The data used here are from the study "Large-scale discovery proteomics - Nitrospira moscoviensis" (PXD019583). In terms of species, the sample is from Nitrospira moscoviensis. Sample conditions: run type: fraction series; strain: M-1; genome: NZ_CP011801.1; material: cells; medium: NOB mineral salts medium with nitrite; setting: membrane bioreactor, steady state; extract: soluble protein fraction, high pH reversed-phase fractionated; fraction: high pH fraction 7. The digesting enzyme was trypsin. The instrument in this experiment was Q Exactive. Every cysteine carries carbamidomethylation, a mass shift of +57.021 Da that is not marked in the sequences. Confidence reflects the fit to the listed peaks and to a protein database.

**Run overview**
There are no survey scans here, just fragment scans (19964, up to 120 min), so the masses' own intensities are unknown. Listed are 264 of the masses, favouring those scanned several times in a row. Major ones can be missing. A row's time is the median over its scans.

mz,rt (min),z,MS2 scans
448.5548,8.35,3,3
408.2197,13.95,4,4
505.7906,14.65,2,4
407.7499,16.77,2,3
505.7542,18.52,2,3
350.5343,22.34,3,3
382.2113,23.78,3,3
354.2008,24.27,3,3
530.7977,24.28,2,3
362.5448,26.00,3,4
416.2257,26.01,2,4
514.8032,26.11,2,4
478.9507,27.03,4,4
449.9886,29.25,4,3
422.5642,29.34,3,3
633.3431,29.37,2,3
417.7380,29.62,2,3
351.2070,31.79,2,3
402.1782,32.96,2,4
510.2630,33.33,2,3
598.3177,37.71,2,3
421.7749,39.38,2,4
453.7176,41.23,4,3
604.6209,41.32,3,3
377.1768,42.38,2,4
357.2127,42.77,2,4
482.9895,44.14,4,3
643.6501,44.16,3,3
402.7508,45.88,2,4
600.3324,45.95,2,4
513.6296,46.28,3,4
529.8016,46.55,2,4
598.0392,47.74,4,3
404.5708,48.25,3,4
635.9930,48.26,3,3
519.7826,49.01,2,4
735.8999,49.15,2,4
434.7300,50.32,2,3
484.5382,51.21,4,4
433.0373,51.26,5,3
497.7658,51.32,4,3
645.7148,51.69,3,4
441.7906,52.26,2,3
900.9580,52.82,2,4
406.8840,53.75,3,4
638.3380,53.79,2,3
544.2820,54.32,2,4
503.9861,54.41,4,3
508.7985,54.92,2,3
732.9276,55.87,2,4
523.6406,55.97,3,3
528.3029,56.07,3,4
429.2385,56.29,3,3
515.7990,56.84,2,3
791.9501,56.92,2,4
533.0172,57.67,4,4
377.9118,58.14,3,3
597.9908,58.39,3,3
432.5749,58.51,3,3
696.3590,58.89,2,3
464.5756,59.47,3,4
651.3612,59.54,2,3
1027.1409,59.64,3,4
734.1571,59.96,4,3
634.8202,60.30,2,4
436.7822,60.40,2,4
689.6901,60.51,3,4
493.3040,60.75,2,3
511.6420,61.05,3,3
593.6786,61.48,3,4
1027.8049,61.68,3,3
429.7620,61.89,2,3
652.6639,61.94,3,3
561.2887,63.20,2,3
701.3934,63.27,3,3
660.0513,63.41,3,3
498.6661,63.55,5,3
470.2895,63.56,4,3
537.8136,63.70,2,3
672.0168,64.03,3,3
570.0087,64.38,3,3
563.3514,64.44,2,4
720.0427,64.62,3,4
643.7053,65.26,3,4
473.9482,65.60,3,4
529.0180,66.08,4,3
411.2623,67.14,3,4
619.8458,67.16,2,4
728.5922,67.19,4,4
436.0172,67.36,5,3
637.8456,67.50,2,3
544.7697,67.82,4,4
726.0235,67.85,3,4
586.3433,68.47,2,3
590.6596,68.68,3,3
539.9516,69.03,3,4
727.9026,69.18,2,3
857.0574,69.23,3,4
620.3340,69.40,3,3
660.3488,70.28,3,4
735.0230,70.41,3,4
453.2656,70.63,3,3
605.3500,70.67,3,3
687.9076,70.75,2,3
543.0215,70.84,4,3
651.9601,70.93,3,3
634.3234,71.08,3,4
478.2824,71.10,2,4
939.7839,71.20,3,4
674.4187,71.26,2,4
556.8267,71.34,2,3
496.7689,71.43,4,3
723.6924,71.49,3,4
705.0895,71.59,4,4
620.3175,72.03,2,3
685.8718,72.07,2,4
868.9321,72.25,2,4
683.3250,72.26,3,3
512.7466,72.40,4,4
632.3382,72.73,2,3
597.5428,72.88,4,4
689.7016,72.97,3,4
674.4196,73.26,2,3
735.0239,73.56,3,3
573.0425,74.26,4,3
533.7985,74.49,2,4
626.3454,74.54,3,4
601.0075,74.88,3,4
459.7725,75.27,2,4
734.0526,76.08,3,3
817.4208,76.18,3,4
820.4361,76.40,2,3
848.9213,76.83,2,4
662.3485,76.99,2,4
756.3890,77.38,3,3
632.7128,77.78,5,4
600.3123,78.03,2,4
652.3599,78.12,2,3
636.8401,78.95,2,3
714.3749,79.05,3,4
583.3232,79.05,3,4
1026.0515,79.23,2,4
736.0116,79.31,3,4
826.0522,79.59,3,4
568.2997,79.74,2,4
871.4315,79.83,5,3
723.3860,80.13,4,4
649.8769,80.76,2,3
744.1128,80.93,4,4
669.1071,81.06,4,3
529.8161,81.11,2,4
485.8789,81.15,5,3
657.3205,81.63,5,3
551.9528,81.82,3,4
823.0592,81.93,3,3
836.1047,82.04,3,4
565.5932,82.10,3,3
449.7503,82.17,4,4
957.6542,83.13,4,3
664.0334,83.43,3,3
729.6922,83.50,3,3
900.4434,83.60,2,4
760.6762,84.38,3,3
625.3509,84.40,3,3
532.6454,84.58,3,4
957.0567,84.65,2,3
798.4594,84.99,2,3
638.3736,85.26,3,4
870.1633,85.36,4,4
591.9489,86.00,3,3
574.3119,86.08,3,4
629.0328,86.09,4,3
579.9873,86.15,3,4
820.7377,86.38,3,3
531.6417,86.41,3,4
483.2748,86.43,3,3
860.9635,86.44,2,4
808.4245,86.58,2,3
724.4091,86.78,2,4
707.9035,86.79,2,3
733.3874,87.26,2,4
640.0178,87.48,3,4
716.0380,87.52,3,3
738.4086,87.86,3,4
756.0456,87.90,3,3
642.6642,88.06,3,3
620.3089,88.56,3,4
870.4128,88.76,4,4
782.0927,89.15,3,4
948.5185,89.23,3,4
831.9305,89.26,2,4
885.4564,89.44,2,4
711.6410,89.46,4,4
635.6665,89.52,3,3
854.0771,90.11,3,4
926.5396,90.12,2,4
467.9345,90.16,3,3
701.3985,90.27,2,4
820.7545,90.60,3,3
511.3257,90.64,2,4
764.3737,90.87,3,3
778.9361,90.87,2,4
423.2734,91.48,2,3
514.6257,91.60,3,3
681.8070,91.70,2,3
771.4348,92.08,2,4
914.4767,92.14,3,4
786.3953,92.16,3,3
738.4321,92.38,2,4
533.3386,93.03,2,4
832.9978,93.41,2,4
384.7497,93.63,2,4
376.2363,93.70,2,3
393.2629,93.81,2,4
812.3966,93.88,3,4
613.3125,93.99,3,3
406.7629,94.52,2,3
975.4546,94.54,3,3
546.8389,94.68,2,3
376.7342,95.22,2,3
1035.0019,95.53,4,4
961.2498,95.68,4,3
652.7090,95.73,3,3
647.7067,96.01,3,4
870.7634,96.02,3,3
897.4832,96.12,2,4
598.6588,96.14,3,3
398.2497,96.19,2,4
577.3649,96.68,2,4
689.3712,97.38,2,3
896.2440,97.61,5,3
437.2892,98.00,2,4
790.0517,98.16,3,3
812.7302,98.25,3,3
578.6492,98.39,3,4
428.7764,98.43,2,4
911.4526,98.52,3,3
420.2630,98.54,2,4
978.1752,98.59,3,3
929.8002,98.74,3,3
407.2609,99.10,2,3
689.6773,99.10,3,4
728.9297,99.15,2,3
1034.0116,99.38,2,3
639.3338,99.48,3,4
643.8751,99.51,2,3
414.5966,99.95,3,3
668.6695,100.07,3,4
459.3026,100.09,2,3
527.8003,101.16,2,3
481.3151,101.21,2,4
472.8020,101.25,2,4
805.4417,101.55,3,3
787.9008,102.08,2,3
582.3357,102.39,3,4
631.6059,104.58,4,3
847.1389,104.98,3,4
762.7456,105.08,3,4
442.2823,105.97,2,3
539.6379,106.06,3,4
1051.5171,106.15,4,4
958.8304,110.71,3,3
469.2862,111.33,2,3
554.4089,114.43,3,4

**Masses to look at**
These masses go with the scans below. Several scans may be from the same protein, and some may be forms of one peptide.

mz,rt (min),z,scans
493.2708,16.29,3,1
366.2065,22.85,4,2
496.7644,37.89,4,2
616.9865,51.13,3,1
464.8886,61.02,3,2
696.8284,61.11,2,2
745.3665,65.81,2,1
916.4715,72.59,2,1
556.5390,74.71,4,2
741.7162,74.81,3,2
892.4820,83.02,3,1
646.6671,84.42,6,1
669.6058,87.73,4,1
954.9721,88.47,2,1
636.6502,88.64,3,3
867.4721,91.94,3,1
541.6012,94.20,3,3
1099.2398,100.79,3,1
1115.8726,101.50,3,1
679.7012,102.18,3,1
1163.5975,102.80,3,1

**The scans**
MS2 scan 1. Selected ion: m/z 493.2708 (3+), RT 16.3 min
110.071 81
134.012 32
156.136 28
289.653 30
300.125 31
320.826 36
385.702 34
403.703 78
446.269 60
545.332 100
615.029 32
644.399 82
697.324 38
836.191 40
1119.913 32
Identified fragments:
110.071 → imm(H)
446.269 → y4
545.332 → y5
644.399 → y6
Candidate: ARPPM(ox)QHVVITGR
P(correct): 90%
Protein: corrinoid adenosyltransferase (cobO, A0A0K2GCC1)

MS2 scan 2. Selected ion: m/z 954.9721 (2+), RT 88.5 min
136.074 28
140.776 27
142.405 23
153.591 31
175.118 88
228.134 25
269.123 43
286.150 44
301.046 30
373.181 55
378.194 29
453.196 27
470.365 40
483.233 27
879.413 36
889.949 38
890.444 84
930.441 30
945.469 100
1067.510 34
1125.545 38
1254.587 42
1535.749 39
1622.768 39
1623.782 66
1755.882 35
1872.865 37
Identified fragments:
175.118 → y1
269.123 → b2-NH3
286.150 → b2
373.181 → b3
879.413 → y7
889.949 → y15(2+)
890.444 → y15(2+)+i
945.469 → parent-H2O(2+)
1125.545 → y9
1254.587 → y10
1535.749 → y13
1622.768 → y14
1623.782 → y14+i
Candidate: ERSPIAEFVFGEQWGR with an M+1 precursor
P(correct): 90%
Protein: Nitroreductase (NITMOv2_0027, A0A0K2G684)

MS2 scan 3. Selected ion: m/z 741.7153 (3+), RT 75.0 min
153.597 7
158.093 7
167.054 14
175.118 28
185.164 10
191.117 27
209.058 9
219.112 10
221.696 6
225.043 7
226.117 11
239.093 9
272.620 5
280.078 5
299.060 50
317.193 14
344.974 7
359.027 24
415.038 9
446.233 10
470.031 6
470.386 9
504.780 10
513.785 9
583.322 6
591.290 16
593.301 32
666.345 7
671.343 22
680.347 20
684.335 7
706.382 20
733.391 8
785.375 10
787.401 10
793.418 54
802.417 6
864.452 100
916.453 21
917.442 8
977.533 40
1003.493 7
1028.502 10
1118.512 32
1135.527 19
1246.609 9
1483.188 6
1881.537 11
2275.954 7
Identified fragments:
158.093 → y1-NH3
175.118 → y1
191.117 → a2
219.112 → b2
317.193 → y3
446.233 → y4
591.290 → b5
593.301 → y5
671.343 → b12-H2O(2+)
680.347 → b12(2+)
706.382 → y6
787.401 → b7
793.418 → y7
864.452 → y8
916.453 → b8
977.533 → y9
1003.493 → b9
1118.512 → b10
1246.609 → b11
Candidate: AFDTRPVESDKLASLFEAAR
P(correct): 99%
Protein: Nitroreductase (NITMOv2_0027, A0A0K2G684)

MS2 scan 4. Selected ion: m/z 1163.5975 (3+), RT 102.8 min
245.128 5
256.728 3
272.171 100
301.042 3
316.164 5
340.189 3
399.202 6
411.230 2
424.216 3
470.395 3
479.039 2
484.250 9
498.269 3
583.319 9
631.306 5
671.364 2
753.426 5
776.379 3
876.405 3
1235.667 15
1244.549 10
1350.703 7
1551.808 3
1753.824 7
Identified fragments:
245.128 → int PF
272.171 → y2
316.164 → int PFA
484.250 → y4
583.319 → y5
631.306 → int PFATVD
753.426 → y7
1235.667 → y12
1350.703 → y13
Candidate: TTVFNALTGGGALAANYPFATVDPNTGIAVVPDPR with an M+1 precursor
P(correct): 55%
Protein: Ribosome-binding ATPase YchF (ychF, A0A0K2G823), if the peptide is right

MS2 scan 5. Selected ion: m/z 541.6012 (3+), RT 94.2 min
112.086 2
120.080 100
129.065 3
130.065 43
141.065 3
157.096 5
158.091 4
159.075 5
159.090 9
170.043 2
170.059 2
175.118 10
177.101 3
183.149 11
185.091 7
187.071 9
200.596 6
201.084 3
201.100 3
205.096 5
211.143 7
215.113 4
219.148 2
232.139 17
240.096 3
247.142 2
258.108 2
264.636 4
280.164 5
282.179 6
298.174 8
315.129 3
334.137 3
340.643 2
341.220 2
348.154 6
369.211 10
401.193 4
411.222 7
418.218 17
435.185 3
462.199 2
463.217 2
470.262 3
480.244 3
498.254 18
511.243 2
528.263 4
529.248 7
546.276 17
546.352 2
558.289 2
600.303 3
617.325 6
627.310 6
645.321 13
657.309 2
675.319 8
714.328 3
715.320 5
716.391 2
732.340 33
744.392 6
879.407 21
Identified fragments:
112.086 → imm(R-NH3)
120.080 → imm(F)
157.096 → a2
158.091 → y1-NH3
159.075 → int GE-CO
159.090 → imm(W)
175.118 → y1
177.101 → int FG-CO
183.149 → int PI-CO
185.091 → b2
187.071 → int GE
201.084 → int AE
201.100 → y3-NH3(2+)
205.096 → int FG
211.143 → int PI
215.113 → y2-NH3
219.148 → int FV-CO
232.139 → y2
240.096 → int EQ-H2O
247.142 → int FV
258.108 → int EQ
280.164 → b3-H2O
282.179 → int PIA
298.174 → b3
315.129 → int GEQ
334.137 → int FGE
341.220 → a4
348.154 → int AEF
369.211 → b4
401.193 → y3-NH3
411.222 → int PIAE
418.218 → y3
462.199 → int FGEQ
470.262 → a5
480.244 → b5-H2O
498.254 → b5
528.263 → y4-H2O
529.248 → y4-NH3
546.276 → y4
558.289 → int PIAEF
617.325 → a6
627.310 → b6-H2O
645.321 → b6
657.309 → y5-H2O
675.319 → y5
714.328 → y6-H2O
715.320 → y6-NH3
716.391 → a7
732.340 → y6
744.392 → b7
879.407 → y7
Candidate: SPIAEFVFGEQWGR
P(correct): 99%
Protein: Nitroreductase (NITMOv2_0027, A0A0K2G684)

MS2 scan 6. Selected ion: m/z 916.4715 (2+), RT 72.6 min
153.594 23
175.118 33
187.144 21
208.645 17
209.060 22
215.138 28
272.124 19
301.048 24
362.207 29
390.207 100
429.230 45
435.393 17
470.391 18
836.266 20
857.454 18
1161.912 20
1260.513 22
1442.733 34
Identified fragments:
175.118 → y1
187.144 → a2
215.138 → b2
362.207 → b3
390.207 → y4
429.230 → y8(2+)
857.454 → y8
1442.733 → b12
Candidate: TLFLAWQDVRPDGGTR
P(correct): 90%
Protein: HIRAN domain family (NITMOv2_1463, A0A0K2GAB7)

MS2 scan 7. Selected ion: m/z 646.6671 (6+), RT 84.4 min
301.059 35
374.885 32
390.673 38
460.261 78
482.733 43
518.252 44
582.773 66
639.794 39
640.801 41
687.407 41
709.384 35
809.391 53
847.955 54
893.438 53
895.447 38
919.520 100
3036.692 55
Identified fragments:
390.673 → b7(2+)
482.733 → b9(2+)
518.252 → b10(2+)
582.773 → b11(2+)
639.794 → b12(2+)
Candidate: HAYHDVGLAAENLVLQATALGLASHQM(ox)AGYHVDKVR with an M+3 precursor
P(correct): 55%
Protein: Nitroreductase (NITMOv2_0027, A0A0K2G684), if the peptide is right

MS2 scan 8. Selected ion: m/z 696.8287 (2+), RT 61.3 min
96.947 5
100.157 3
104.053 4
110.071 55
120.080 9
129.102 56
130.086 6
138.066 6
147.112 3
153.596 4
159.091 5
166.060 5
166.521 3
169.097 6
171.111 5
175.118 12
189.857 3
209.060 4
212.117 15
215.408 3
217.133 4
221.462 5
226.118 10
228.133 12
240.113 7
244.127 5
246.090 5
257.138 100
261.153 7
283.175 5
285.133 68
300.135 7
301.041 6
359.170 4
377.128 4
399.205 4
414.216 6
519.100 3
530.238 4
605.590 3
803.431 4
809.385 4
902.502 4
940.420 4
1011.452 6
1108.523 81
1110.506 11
Identified fragments:
104.053 → imm(M)
110.071 → imm(H)
120.080 → imm(F)
169.097 → int PA
175.118 → y1
257.138 → a2
285.133 → b2
300.135 → int PAM
359.170 → int VMQ
399.205 → int PAMV
809.385 → y6
940.420 → y7
1108.523 → y9
Candidate: HFPAMVMQFER
P(correct): 90%
Protein: Succinate dehydrogenase/fumarate reductase, flavoprotein subunit (sdhA or nadB, A0A0K2G833)

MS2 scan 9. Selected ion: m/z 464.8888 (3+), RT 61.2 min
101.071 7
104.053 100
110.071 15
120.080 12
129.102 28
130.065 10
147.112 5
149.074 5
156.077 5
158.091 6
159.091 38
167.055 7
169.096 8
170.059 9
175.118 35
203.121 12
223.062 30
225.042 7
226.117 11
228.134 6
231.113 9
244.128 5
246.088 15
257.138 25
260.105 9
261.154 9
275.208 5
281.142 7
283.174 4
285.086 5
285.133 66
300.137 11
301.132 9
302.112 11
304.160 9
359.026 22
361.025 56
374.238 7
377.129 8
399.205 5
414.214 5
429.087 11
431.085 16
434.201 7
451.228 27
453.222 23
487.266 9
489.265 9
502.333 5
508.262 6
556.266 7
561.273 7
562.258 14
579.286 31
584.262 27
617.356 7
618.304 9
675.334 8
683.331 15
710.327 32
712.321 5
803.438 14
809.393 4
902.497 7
Same neutral mass as scan 8, in a different charge state and at about the same time. The peaks in common include that scan's b2, y1 and y6.
Identified fragments:
101.071 → imm(Q)
104.053 → imm(M)
110.071 → imm(H)
120.080 → imm(F)
158.091 → y1-NH3
169.096 → int PA
175.118 → y1
203.121 → int MV-CO
226.117 → y3(2+)
231.113 → int MV
257.138 → a2
260.105 → int MQ
281.142 → y4-H2O(2+)
285.133 → b2
300.137 → int PAM
304.160 → y2
399.205 → int PAMV
434.201 → y3-NH3
451.228 → y3
453.222 → b4
556.266 → a5
561.273 → y4-H2O
562.258 → y4-NH3
579.286 → y4
584.262 → b5
683.331 → b6
710.327 → y5
809.393 → y6
Candidate: HFPAMVMQFER
P(correct): 99%
Protein: Succinate dehydrogenase/fumarate reductase, flavoprotein subunit (sdhA or nadB, A0A0K2G833)
Further peaks fit a co-eluting peptide: LGGMMVWDLNKK (3+, m/z 464.58): y1 147.112, b3 228.134, y2 275.208, y4 502.333, y5 617.356, y6 803.438

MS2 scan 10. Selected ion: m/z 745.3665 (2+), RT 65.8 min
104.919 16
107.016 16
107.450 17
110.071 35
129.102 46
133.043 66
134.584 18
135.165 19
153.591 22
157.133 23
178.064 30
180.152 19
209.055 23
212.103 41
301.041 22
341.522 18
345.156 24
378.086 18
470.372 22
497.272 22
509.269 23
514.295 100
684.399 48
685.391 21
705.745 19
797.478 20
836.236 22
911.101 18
Identified fragments:
129.102 → y1-H2O
133.043 → imm(C(cam))
157.133 → a2
345.156 → b3
497.272 → y5-NH3
514.295 → y5
684.399 → y7
797.478 → y8
Candidate: ALCCGMIGLPNVGK
P(correct): 90%
Protein: Ribosome-binding ATPase YchF (ychF, A0A0K2G823)

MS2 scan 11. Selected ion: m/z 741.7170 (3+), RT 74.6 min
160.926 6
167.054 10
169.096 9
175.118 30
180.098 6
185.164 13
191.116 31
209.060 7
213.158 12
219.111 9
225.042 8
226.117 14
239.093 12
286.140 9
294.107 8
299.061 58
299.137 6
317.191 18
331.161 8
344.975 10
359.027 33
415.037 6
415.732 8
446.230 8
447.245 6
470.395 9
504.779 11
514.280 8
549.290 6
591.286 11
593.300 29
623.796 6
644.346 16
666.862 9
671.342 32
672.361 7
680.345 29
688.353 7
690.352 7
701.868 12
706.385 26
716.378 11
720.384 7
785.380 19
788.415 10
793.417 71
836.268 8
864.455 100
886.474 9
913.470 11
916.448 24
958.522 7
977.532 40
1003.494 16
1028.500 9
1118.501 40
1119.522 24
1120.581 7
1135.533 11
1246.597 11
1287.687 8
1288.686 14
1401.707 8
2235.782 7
The same precursor as scan 3 and at about the same time. Recurring here: that scan's y1, y3, y4, y5, y6, y7, y8 and y9.
Identified fragments:
175.118 → y1
191.116 → a2
219.111 → b2
317.191 → y3
331.161 → int SDK
446.230 → y4
591.286 → b5
593.300 → y5
623.796 → b11(2+)
671.342 → b12-H2O(2+)
680.345 → b12(2+)
706.385 → y6
793.417 → y7
864.455 → y8
886.474 → y16-NH3(2+)
916.448 → b8
977.532 → y9
1118.501 → b10
1246.597 → b11
Candidate: AFDTRPVESDKLASLFEAAR
P(correct): 99%
Protein: Nitroreductase (NITMOv2_0027, A0A0K2G684)

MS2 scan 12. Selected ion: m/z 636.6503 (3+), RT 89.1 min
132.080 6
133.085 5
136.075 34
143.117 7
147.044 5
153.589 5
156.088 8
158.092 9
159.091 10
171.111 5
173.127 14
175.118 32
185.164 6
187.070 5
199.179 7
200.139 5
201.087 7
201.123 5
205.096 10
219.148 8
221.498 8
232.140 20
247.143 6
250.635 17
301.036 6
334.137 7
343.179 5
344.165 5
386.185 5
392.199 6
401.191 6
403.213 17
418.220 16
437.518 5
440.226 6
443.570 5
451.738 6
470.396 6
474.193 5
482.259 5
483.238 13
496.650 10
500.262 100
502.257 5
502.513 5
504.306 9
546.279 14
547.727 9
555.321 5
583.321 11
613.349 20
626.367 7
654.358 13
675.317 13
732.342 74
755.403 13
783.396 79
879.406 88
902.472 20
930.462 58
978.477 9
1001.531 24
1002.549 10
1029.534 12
Against scan 5, the neutral mass is about 285.15 Da heavier. Recurring here: scan 5's y1, y2, y3, y4, y5, y6 and y7. Moved by the same mass: scan 5's b3 to 583.321 (b5 here), b4 to 654.358 (b6 here), b5 to 783.396 (b7 here), b6 to 930.462 (b8 here), b7 to 1029.534 (b9 here).
Identified fragments:
158.092 → y1-NH3
159.091 → imm(W)
175.118 → y1
187.070 → int GE
201.087 → int AE
205.096 → int FG
219.148 → int FV-CO
232.140 → y2
247.143 → int FV
334.137 → int FGE
392.199 → b7(2+)
401.191 → y3-NH3
418.220 → y3
546.279 → y4
555.321 → a5
583.321 → b5
654.358 → b6
675.317 → y5
732.342 → y6
755.403 → a7
783.396 → b7
879.406 → y7
902.472 → a8
930.462 → b8
978.477 → y8
1029.534 → b9
Candidate: ERSPIAEFVFGEQWGR
P(correct): 99%
Protein: Nitroreductase (NITMOv2_0027, A0A0K2G684)

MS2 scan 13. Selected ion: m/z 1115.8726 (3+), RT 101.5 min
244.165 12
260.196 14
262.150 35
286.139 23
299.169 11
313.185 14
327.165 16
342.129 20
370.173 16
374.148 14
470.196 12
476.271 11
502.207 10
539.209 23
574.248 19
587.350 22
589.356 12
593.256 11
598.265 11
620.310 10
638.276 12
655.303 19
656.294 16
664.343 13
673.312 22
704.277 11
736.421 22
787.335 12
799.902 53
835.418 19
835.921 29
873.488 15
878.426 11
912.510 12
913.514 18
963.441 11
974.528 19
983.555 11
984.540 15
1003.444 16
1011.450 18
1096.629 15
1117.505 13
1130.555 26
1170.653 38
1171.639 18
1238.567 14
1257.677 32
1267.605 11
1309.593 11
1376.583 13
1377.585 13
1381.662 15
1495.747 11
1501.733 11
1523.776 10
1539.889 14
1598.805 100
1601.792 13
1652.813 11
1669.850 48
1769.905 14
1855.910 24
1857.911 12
Identified fragments:
260.196 → y2
286.139 → b3
342.129 → int PED
374.148 → int QGGM
470.196 → b5-NH3
476.271 → y4
574.248 → b6
589.356 → y5
655.303 → b7-H2O
656.294 → b7-NH3
673.312 → b7
736.421 → y6
787.335 → b8-NH3
799.902 → y14(2+)
835.418 → y15(2+)
835.921 → y15(2+)+i
873.488 → y7
974.528 → y8
1003.444 → b10
1117.505 → b12
1170.653 → y10
1257.677 → y11
1376.583 → b14
1377.585 → b14+i
1501.733 → y13
1598.805 → y14
1652.813 → y15-NH3
1669.850 → y15
1855.910 → y17
Candidate: LGDSNSVMAQGGMQISVAPEDSPVTHFLDTLK with an M+1 precursor
P(correct): 98%
Protein: Succinate dehydrogenase/fumarate reductase, flavoprotein subunit (sdhA or nadB, A0A0K2G833)

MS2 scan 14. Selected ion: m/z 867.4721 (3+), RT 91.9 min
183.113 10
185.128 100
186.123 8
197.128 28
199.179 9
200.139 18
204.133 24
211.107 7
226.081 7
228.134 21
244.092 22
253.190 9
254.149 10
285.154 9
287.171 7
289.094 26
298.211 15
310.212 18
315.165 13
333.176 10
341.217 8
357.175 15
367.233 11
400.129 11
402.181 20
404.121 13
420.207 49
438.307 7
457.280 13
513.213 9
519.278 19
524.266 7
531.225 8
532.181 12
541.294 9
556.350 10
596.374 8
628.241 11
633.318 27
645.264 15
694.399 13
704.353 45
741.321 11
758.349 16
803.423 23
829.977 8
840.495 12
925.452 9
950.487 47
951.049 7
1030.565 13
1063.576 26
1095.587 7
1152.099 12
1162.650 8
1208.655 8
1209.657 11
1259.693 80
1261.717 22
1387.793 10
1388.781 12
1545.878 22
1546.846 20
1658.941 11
Identified fragments:
185.128 → b2
186.123 → y2-H2O
197.128 → int PV
200.139 → int AK
204.133 → y2
226.081 → int NE-H2O
228.134 → int LN
244.092 → int NE
285.154 → int VAN
287.171 → int SAK
289.094 → int CQ
298.211 → b3
310.212 → int PVL
315.165 → y3-H2O
333.176 → y3
341.217 → int LLN
357.175 → int LNE
402.181 → int CQL
404.121 → int NEC
420.207 → y4
438.307 → int KPVL
457.280 → int PVLF
519.278 → y5
524.266 → b5-NH3
531.225 → int ECQL
532.181 → int NECQ
541.294 → b5
556.350 → int PVLFV
633.318 → y6
694.399 → y13(2+)
704.353 → y7
803.423 → y8
829.977 → y16(2+)
925.452 → b8-NH3
950.487 → y9
1030.565 → y19(2+)
1063.576 → y10
1152.099 → y21(2+)
1162.650 → y11
1208.655 → y22(2+)
1259.693 → y12
1387.793 → y13
1545.878 → y15
1658.941 → y16
Candidate: ALLNECQLLSAKPVLFVANVSEGK
P(correct): 99%
Protein: Ribosome-binding ATPase YchF (ychF, A0A0K2G823)

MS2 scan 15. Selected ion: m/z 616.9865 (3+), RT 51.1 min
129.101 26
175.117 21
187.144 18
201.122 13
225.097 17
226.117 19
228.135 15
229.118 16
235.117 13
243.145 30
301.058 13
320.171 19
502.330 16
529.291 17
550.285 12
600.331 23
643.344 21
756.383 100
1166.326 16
Identified fragments:
175.117 → y1
201.122 → b2
225.097 → int SH
229.118 → int EV
235.117 → int HP
320.171 → b3-H2O
529.291 → y8(2+)
643.344 → y10(2+)
756.383 → y12(2+)
Candidate: ISHPEVEWRPIAQMR
P(correct): 90%
Protein: Nucleotidyltransferase (NITMOv2_3209, A0A0K2GF74)

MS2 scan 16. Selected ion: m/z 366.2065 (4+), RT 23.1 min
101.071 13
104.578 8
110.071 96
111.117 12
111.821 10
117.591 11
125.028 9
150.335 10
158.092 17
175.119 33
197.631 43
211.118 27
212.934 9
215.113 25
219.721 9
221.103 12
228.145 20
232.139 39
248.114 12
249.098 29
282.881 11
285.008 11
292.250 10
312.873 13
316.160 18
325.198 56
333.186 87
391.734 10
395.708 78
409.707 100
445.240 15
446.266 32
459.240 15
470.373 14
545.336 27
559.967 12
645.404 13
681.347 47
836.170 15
Identified fragments:
101.071 → imm(Q)
110.071 → imm(H)
158.092 → y1-NH3
175.119 → y1
211.118 → b2-NH3
215.113 → y2-NH3
228.145 → b2
232.139 → y2
316.160 → y3-NH3
325.198 → b3
333.186 → y3
409.707 → b7(2+)
446.266 → y4
459.240 → b8(2+)
545.336 → y5
681.347 → b6
Candidate: ARPPMQHVVITGR
P(correct): 99%
Protein: corrinoid adenosyltransferase (cobO, A0A0K2GCC1)

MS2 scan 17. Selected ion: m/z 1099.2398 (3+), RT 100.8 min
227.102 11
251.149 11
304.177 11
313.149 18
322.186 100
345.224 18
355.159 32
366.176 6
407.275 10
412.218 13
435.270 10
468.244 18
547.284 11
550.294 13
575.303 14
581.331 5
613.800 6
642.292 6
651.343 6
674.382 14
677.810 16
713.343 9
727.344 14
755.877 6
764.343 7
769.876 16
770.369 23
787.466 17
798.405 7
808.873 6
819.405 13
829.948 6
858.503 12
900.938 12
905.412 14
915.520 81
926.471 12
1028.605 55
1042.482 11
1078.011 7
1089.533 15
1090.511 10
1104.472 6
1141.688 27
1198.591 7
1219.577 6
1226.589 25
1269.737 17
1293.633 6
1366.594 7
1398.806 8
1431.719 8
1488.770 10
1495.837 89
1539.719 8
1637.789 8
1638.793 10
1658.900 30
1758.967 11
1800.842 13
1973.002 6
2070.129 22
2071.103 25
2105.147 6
Identified fragments:
227.102 → int PE
251.149 → int HI
304.177 → b3-H2O
313.149 → int PSGA
322.186 → b3
345.224 → y3
355.159 → int PEQ
366.176 → int HID
407.275 → a4
412.218 → int PSGAV
435.270 → b4
468.244 → int PEQL
550.294 → b5
581.331 → int PEQLI
613.800 → b10(2+)
651.343 → b6
674.382 → y6
769.876 → b14(2+)
787.466 → y7
798.405 → b7
819.405 → b15(2+)
829.948 → y15(2+)
858.503 → y8
900.938 → b16(2+)
915.520 → y9
926.471 → b8
1028.605 → y10
1078.011 → b19(2+)
1089.533 → b9
1141.688 → y11
1198.591 → a10
1226.589 → b10
1269.737 → y12
1398.806 → y13
1495.837 → y14
1637.789 → b15
1638.793 → b15+i
1658.900 → y15
1800.842 → b16
2070.129 → y20
Candidate: LAHIDTFQYHPSGAVYPEQLIGALVTEGIR
P(correct): 99%
Protein: Succinate dehydrogenase/fumarate reductase, flavoprotein subunit (sdhA or nadB, A0A0K2G833)

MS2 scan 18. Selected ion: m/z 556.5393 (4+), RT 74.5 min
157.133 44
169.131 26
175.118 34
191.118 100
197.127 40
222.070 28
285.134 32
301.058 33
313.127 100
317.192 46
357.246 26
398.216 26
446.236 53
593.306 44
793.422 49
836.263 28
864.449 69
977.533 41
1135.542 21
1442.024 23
Same neutral mass as scan 11, at another charge and at about the same time. Recurring here: that scan's y1, y3, y4, y5, y7, y8 and y9.
Identified fragments:
169.131 → int PV-CO
175.118 → y1
191.118 → a2
197.127 → int PV
317.192 → y3
446.236 → y4
593.306 → y5
793.422 → y7
864.449 → y8
977.533 → y9
Candidate: AFDTRPVESDKLASLFEAAR
P(correct): 90%
Protein: Nitroreductase (NITMOv2_0027, A0A0K2G684)

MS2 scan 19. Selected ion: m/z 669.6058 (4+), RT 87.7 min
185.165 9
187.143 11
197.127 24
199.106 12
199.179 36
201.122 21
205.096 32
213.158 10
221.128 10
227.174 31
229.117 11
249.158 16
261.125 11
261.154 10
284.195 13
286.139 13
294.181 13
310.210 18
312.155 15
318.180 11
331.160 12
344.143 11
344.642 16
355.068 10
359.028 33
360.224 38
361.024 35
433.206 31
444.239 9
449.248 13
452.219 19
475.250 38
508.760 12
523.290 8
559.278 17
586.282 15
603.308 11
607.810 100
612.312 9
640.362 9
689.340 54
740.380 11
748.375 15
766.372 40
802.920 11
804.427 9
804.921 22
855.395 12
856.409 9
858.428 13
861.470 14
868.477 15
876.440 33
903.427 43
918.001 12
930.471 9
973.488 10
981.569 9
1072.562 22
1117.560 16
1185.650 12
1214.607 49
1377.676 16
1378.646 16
Identified fragments:
185.165 → int VL-CO
197.127 → int PV
199.106 → int PT
199.179 → int LI-CO
201.122 → int IS
205.096 → b2
213.158 → int VL
227.174 → int LI
229.117 → int ID
261.125 → int YP
286.139 → int GID
310.210 → int PVL
312.155 → int DPV
318.180 → b3
331.160 → int SKD
360.224 → y4
433.206 → b4
449.248 → int PTLH
452.219 → y8(2+)
475.250 → y5
508.760 → y9(2+)
559.278 → y10(2+)
586.282 → y6-NH3
603.308 → y6
607.810 → y11(2+)
612.312 → int PTLHY
689.340 → y12(2+)
766.372 → y7
858.428 → b8-H2O
876.440 → b8
903.427 → y8
973.488 → b9
1072.562 → b10
1117.560 → y10
1185.650 → b11
1214.607 → y11
1377.676 → y12
Candidate: FGIDISKDPVLIYPTLHYQN(deam)GGVK
P(correct): 99%
Protein: Succinate dehydrogenase/fumarate reductase, flavoprotein subunit (sdhA or nadB, A0A0K2G833)

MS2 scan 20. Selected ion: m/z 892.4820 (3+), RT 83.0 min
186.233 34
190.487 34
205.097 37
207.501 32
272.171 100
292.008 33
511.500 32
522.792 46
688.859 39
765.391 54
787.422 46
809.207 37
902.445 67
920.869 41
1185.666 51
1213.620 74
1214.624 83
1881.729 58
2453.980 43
Identified fragments:
205.097 → b2
688.859 → y12(2+)
765.391 → y7
902.445 → y8
1185.666 → b11
1213.620 → y11
1214.624 → y11+i
Candidate: FGIDISKDPVLIYPTLHYQNGGVK with an M+1 precursor
P(correct): 90%
Protein: Succinate dehydrogenase/fumarate reductase, flavoprotein subunit (sdhA or nadB, A0A0K2G833)

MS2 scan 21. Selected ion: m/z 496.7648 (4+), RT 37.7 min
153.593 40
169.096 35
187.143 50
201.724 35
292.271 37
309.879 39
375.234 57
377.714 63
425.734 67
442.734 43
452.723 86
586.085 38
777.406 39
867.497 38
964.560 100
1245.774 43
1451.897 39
Identified fragments:
375.234 → y3
377.714 → y6(2+)
867.497 → y7
964.560 → y8
Candidate: MEKPAPTQHPIHELLSR
P(correct): 90%
Protein: Nitroreductase (NITMOv2_0027, A0A0K2G684)

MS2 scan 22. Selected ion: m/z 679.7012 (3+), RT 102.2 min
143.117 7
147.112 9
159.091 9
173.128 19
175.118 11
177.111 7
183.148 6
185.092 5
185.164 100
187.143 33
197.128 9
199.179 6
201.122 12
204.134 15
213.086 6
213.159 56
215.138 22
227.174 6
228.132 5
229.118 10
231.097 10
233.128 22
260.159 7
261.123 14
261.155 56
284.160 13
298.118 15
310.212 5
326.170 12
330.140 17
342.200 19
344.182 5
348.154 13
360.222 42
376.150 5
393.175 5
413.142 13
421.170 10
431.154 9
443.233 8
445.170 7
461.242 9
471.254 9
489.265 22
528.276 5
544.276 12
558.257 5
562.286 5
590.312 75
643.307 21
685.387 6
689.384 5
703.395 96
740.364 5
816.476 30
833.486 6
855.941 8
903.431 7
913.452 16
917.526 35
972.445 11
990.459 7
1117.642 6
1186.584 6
Identified fragments: -
Candidate: none found

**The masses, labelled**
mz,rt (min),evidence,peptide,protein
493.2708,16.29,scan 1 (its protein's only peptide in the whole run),ARPPM(ox)QHVVITGR,cobO (rests on one peptide)
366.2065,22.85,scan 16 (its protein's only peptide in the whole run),ARPPMQHVVITGR,cobO (rests on one peptide)
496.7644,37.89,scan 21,MEKPAPTQHPIHELLSR,Nitroreductase (A0A0K2G684)
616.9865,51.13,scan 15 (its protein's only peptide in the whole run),ISHPEVEWRPIAQMR,Nucleotidyltransferase (A0A0K2GF74) (rests on one peptide)
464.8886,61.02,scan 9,HFPAMVMQFER,sdhA or nadB
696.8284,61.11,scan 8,HFPAMVMQFER,sdhA or nadB
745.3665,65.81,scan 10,ALCCGMIGLPNVGK,ychF
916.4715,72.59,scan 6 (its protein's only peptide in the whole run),TLFLAWQDVRPDGGTR,HIRAN domain family (A0A0K2GAB7) (rests on one peptide)
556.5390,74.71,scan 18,AFDTRPVESDKLASLFEAAR,Nitroreductase (A0A0K2G684)
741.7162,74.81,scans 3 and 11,AFDTRPVESDKLASLFEAAR,Nitroreductase (A0A0K2G684)
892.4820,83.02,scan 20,FGIDISKDPVLIYPTLHYQNGGVK with an M+1 precursor,sdhA or nadB
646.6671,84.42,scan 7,HAYHDVGLAAENLVLQATALGLASHQM(ox)AGYHVDKVR with an M+3 precursor (uncertain),"Nitroreductase (A0A0K2G684), if the peptide is right"
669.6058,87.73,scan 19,FGIDISKDPVLIYPTLHYQN(deam)GGVK,sdhA or nadB
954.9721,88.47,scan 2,ERSPIAEFVFGEQWGR with an M+1 precursor,Nitroreductase (A0A0K2G684)
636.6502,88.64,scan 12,ERSPIAEFVFGEQWGR,Nitroreductase (A0A0K2G684)
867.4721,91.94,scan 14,ALLNECQLLSAKPVLFVANVSEGK,ychF
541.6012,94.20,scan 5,SPIAEFVFGEQWGR,Nitroreductase (A0A0K2G684)
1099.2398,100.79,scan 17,LAHIDTFQYHPSGAVYPEQLIGALVTEGIR,sdhA or nadB
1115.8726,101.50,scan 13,LGDSNSVMAQGGMQISVAPEDSPVTHFLDTLK with an M+1 precursor,sdhA or nadB
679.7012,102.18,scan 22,unknown,-
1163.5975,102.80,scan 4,TTVFNALTGGGALAANYPFATVDPNTGIAVVPDPR with an M+1 precursor (uncertain),"ychF, if the peptide is right"

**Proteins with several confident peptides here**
- Scans 2, 3, 5, 11, 12, 18 and 21: 4 peptides of Nitroreductase (NITMOv2_0027, A0A0K2G684). These scans cover residues 1-17, 23-42 and 178-193 of its 197 residues. Scan 7 may belong here too.
- Scans 8, 9, 13, 17, 19 and 20: 4 peptides of Succinate dehydrogenase/fumarate reductase, flavoprotein subunit (sdhA or nadB, A0A0K2G833). These scans cover residues 118-149, 304-333 and 399-433 of its 527 residues.
- Scans 10 and 14: 2 peptides of Ribosome-binding ATPase YchF (ychF, A0A0K2G823). These scans cover residues 2-15 and 189-212 of its 363 residues. Scan 4 may belong here too.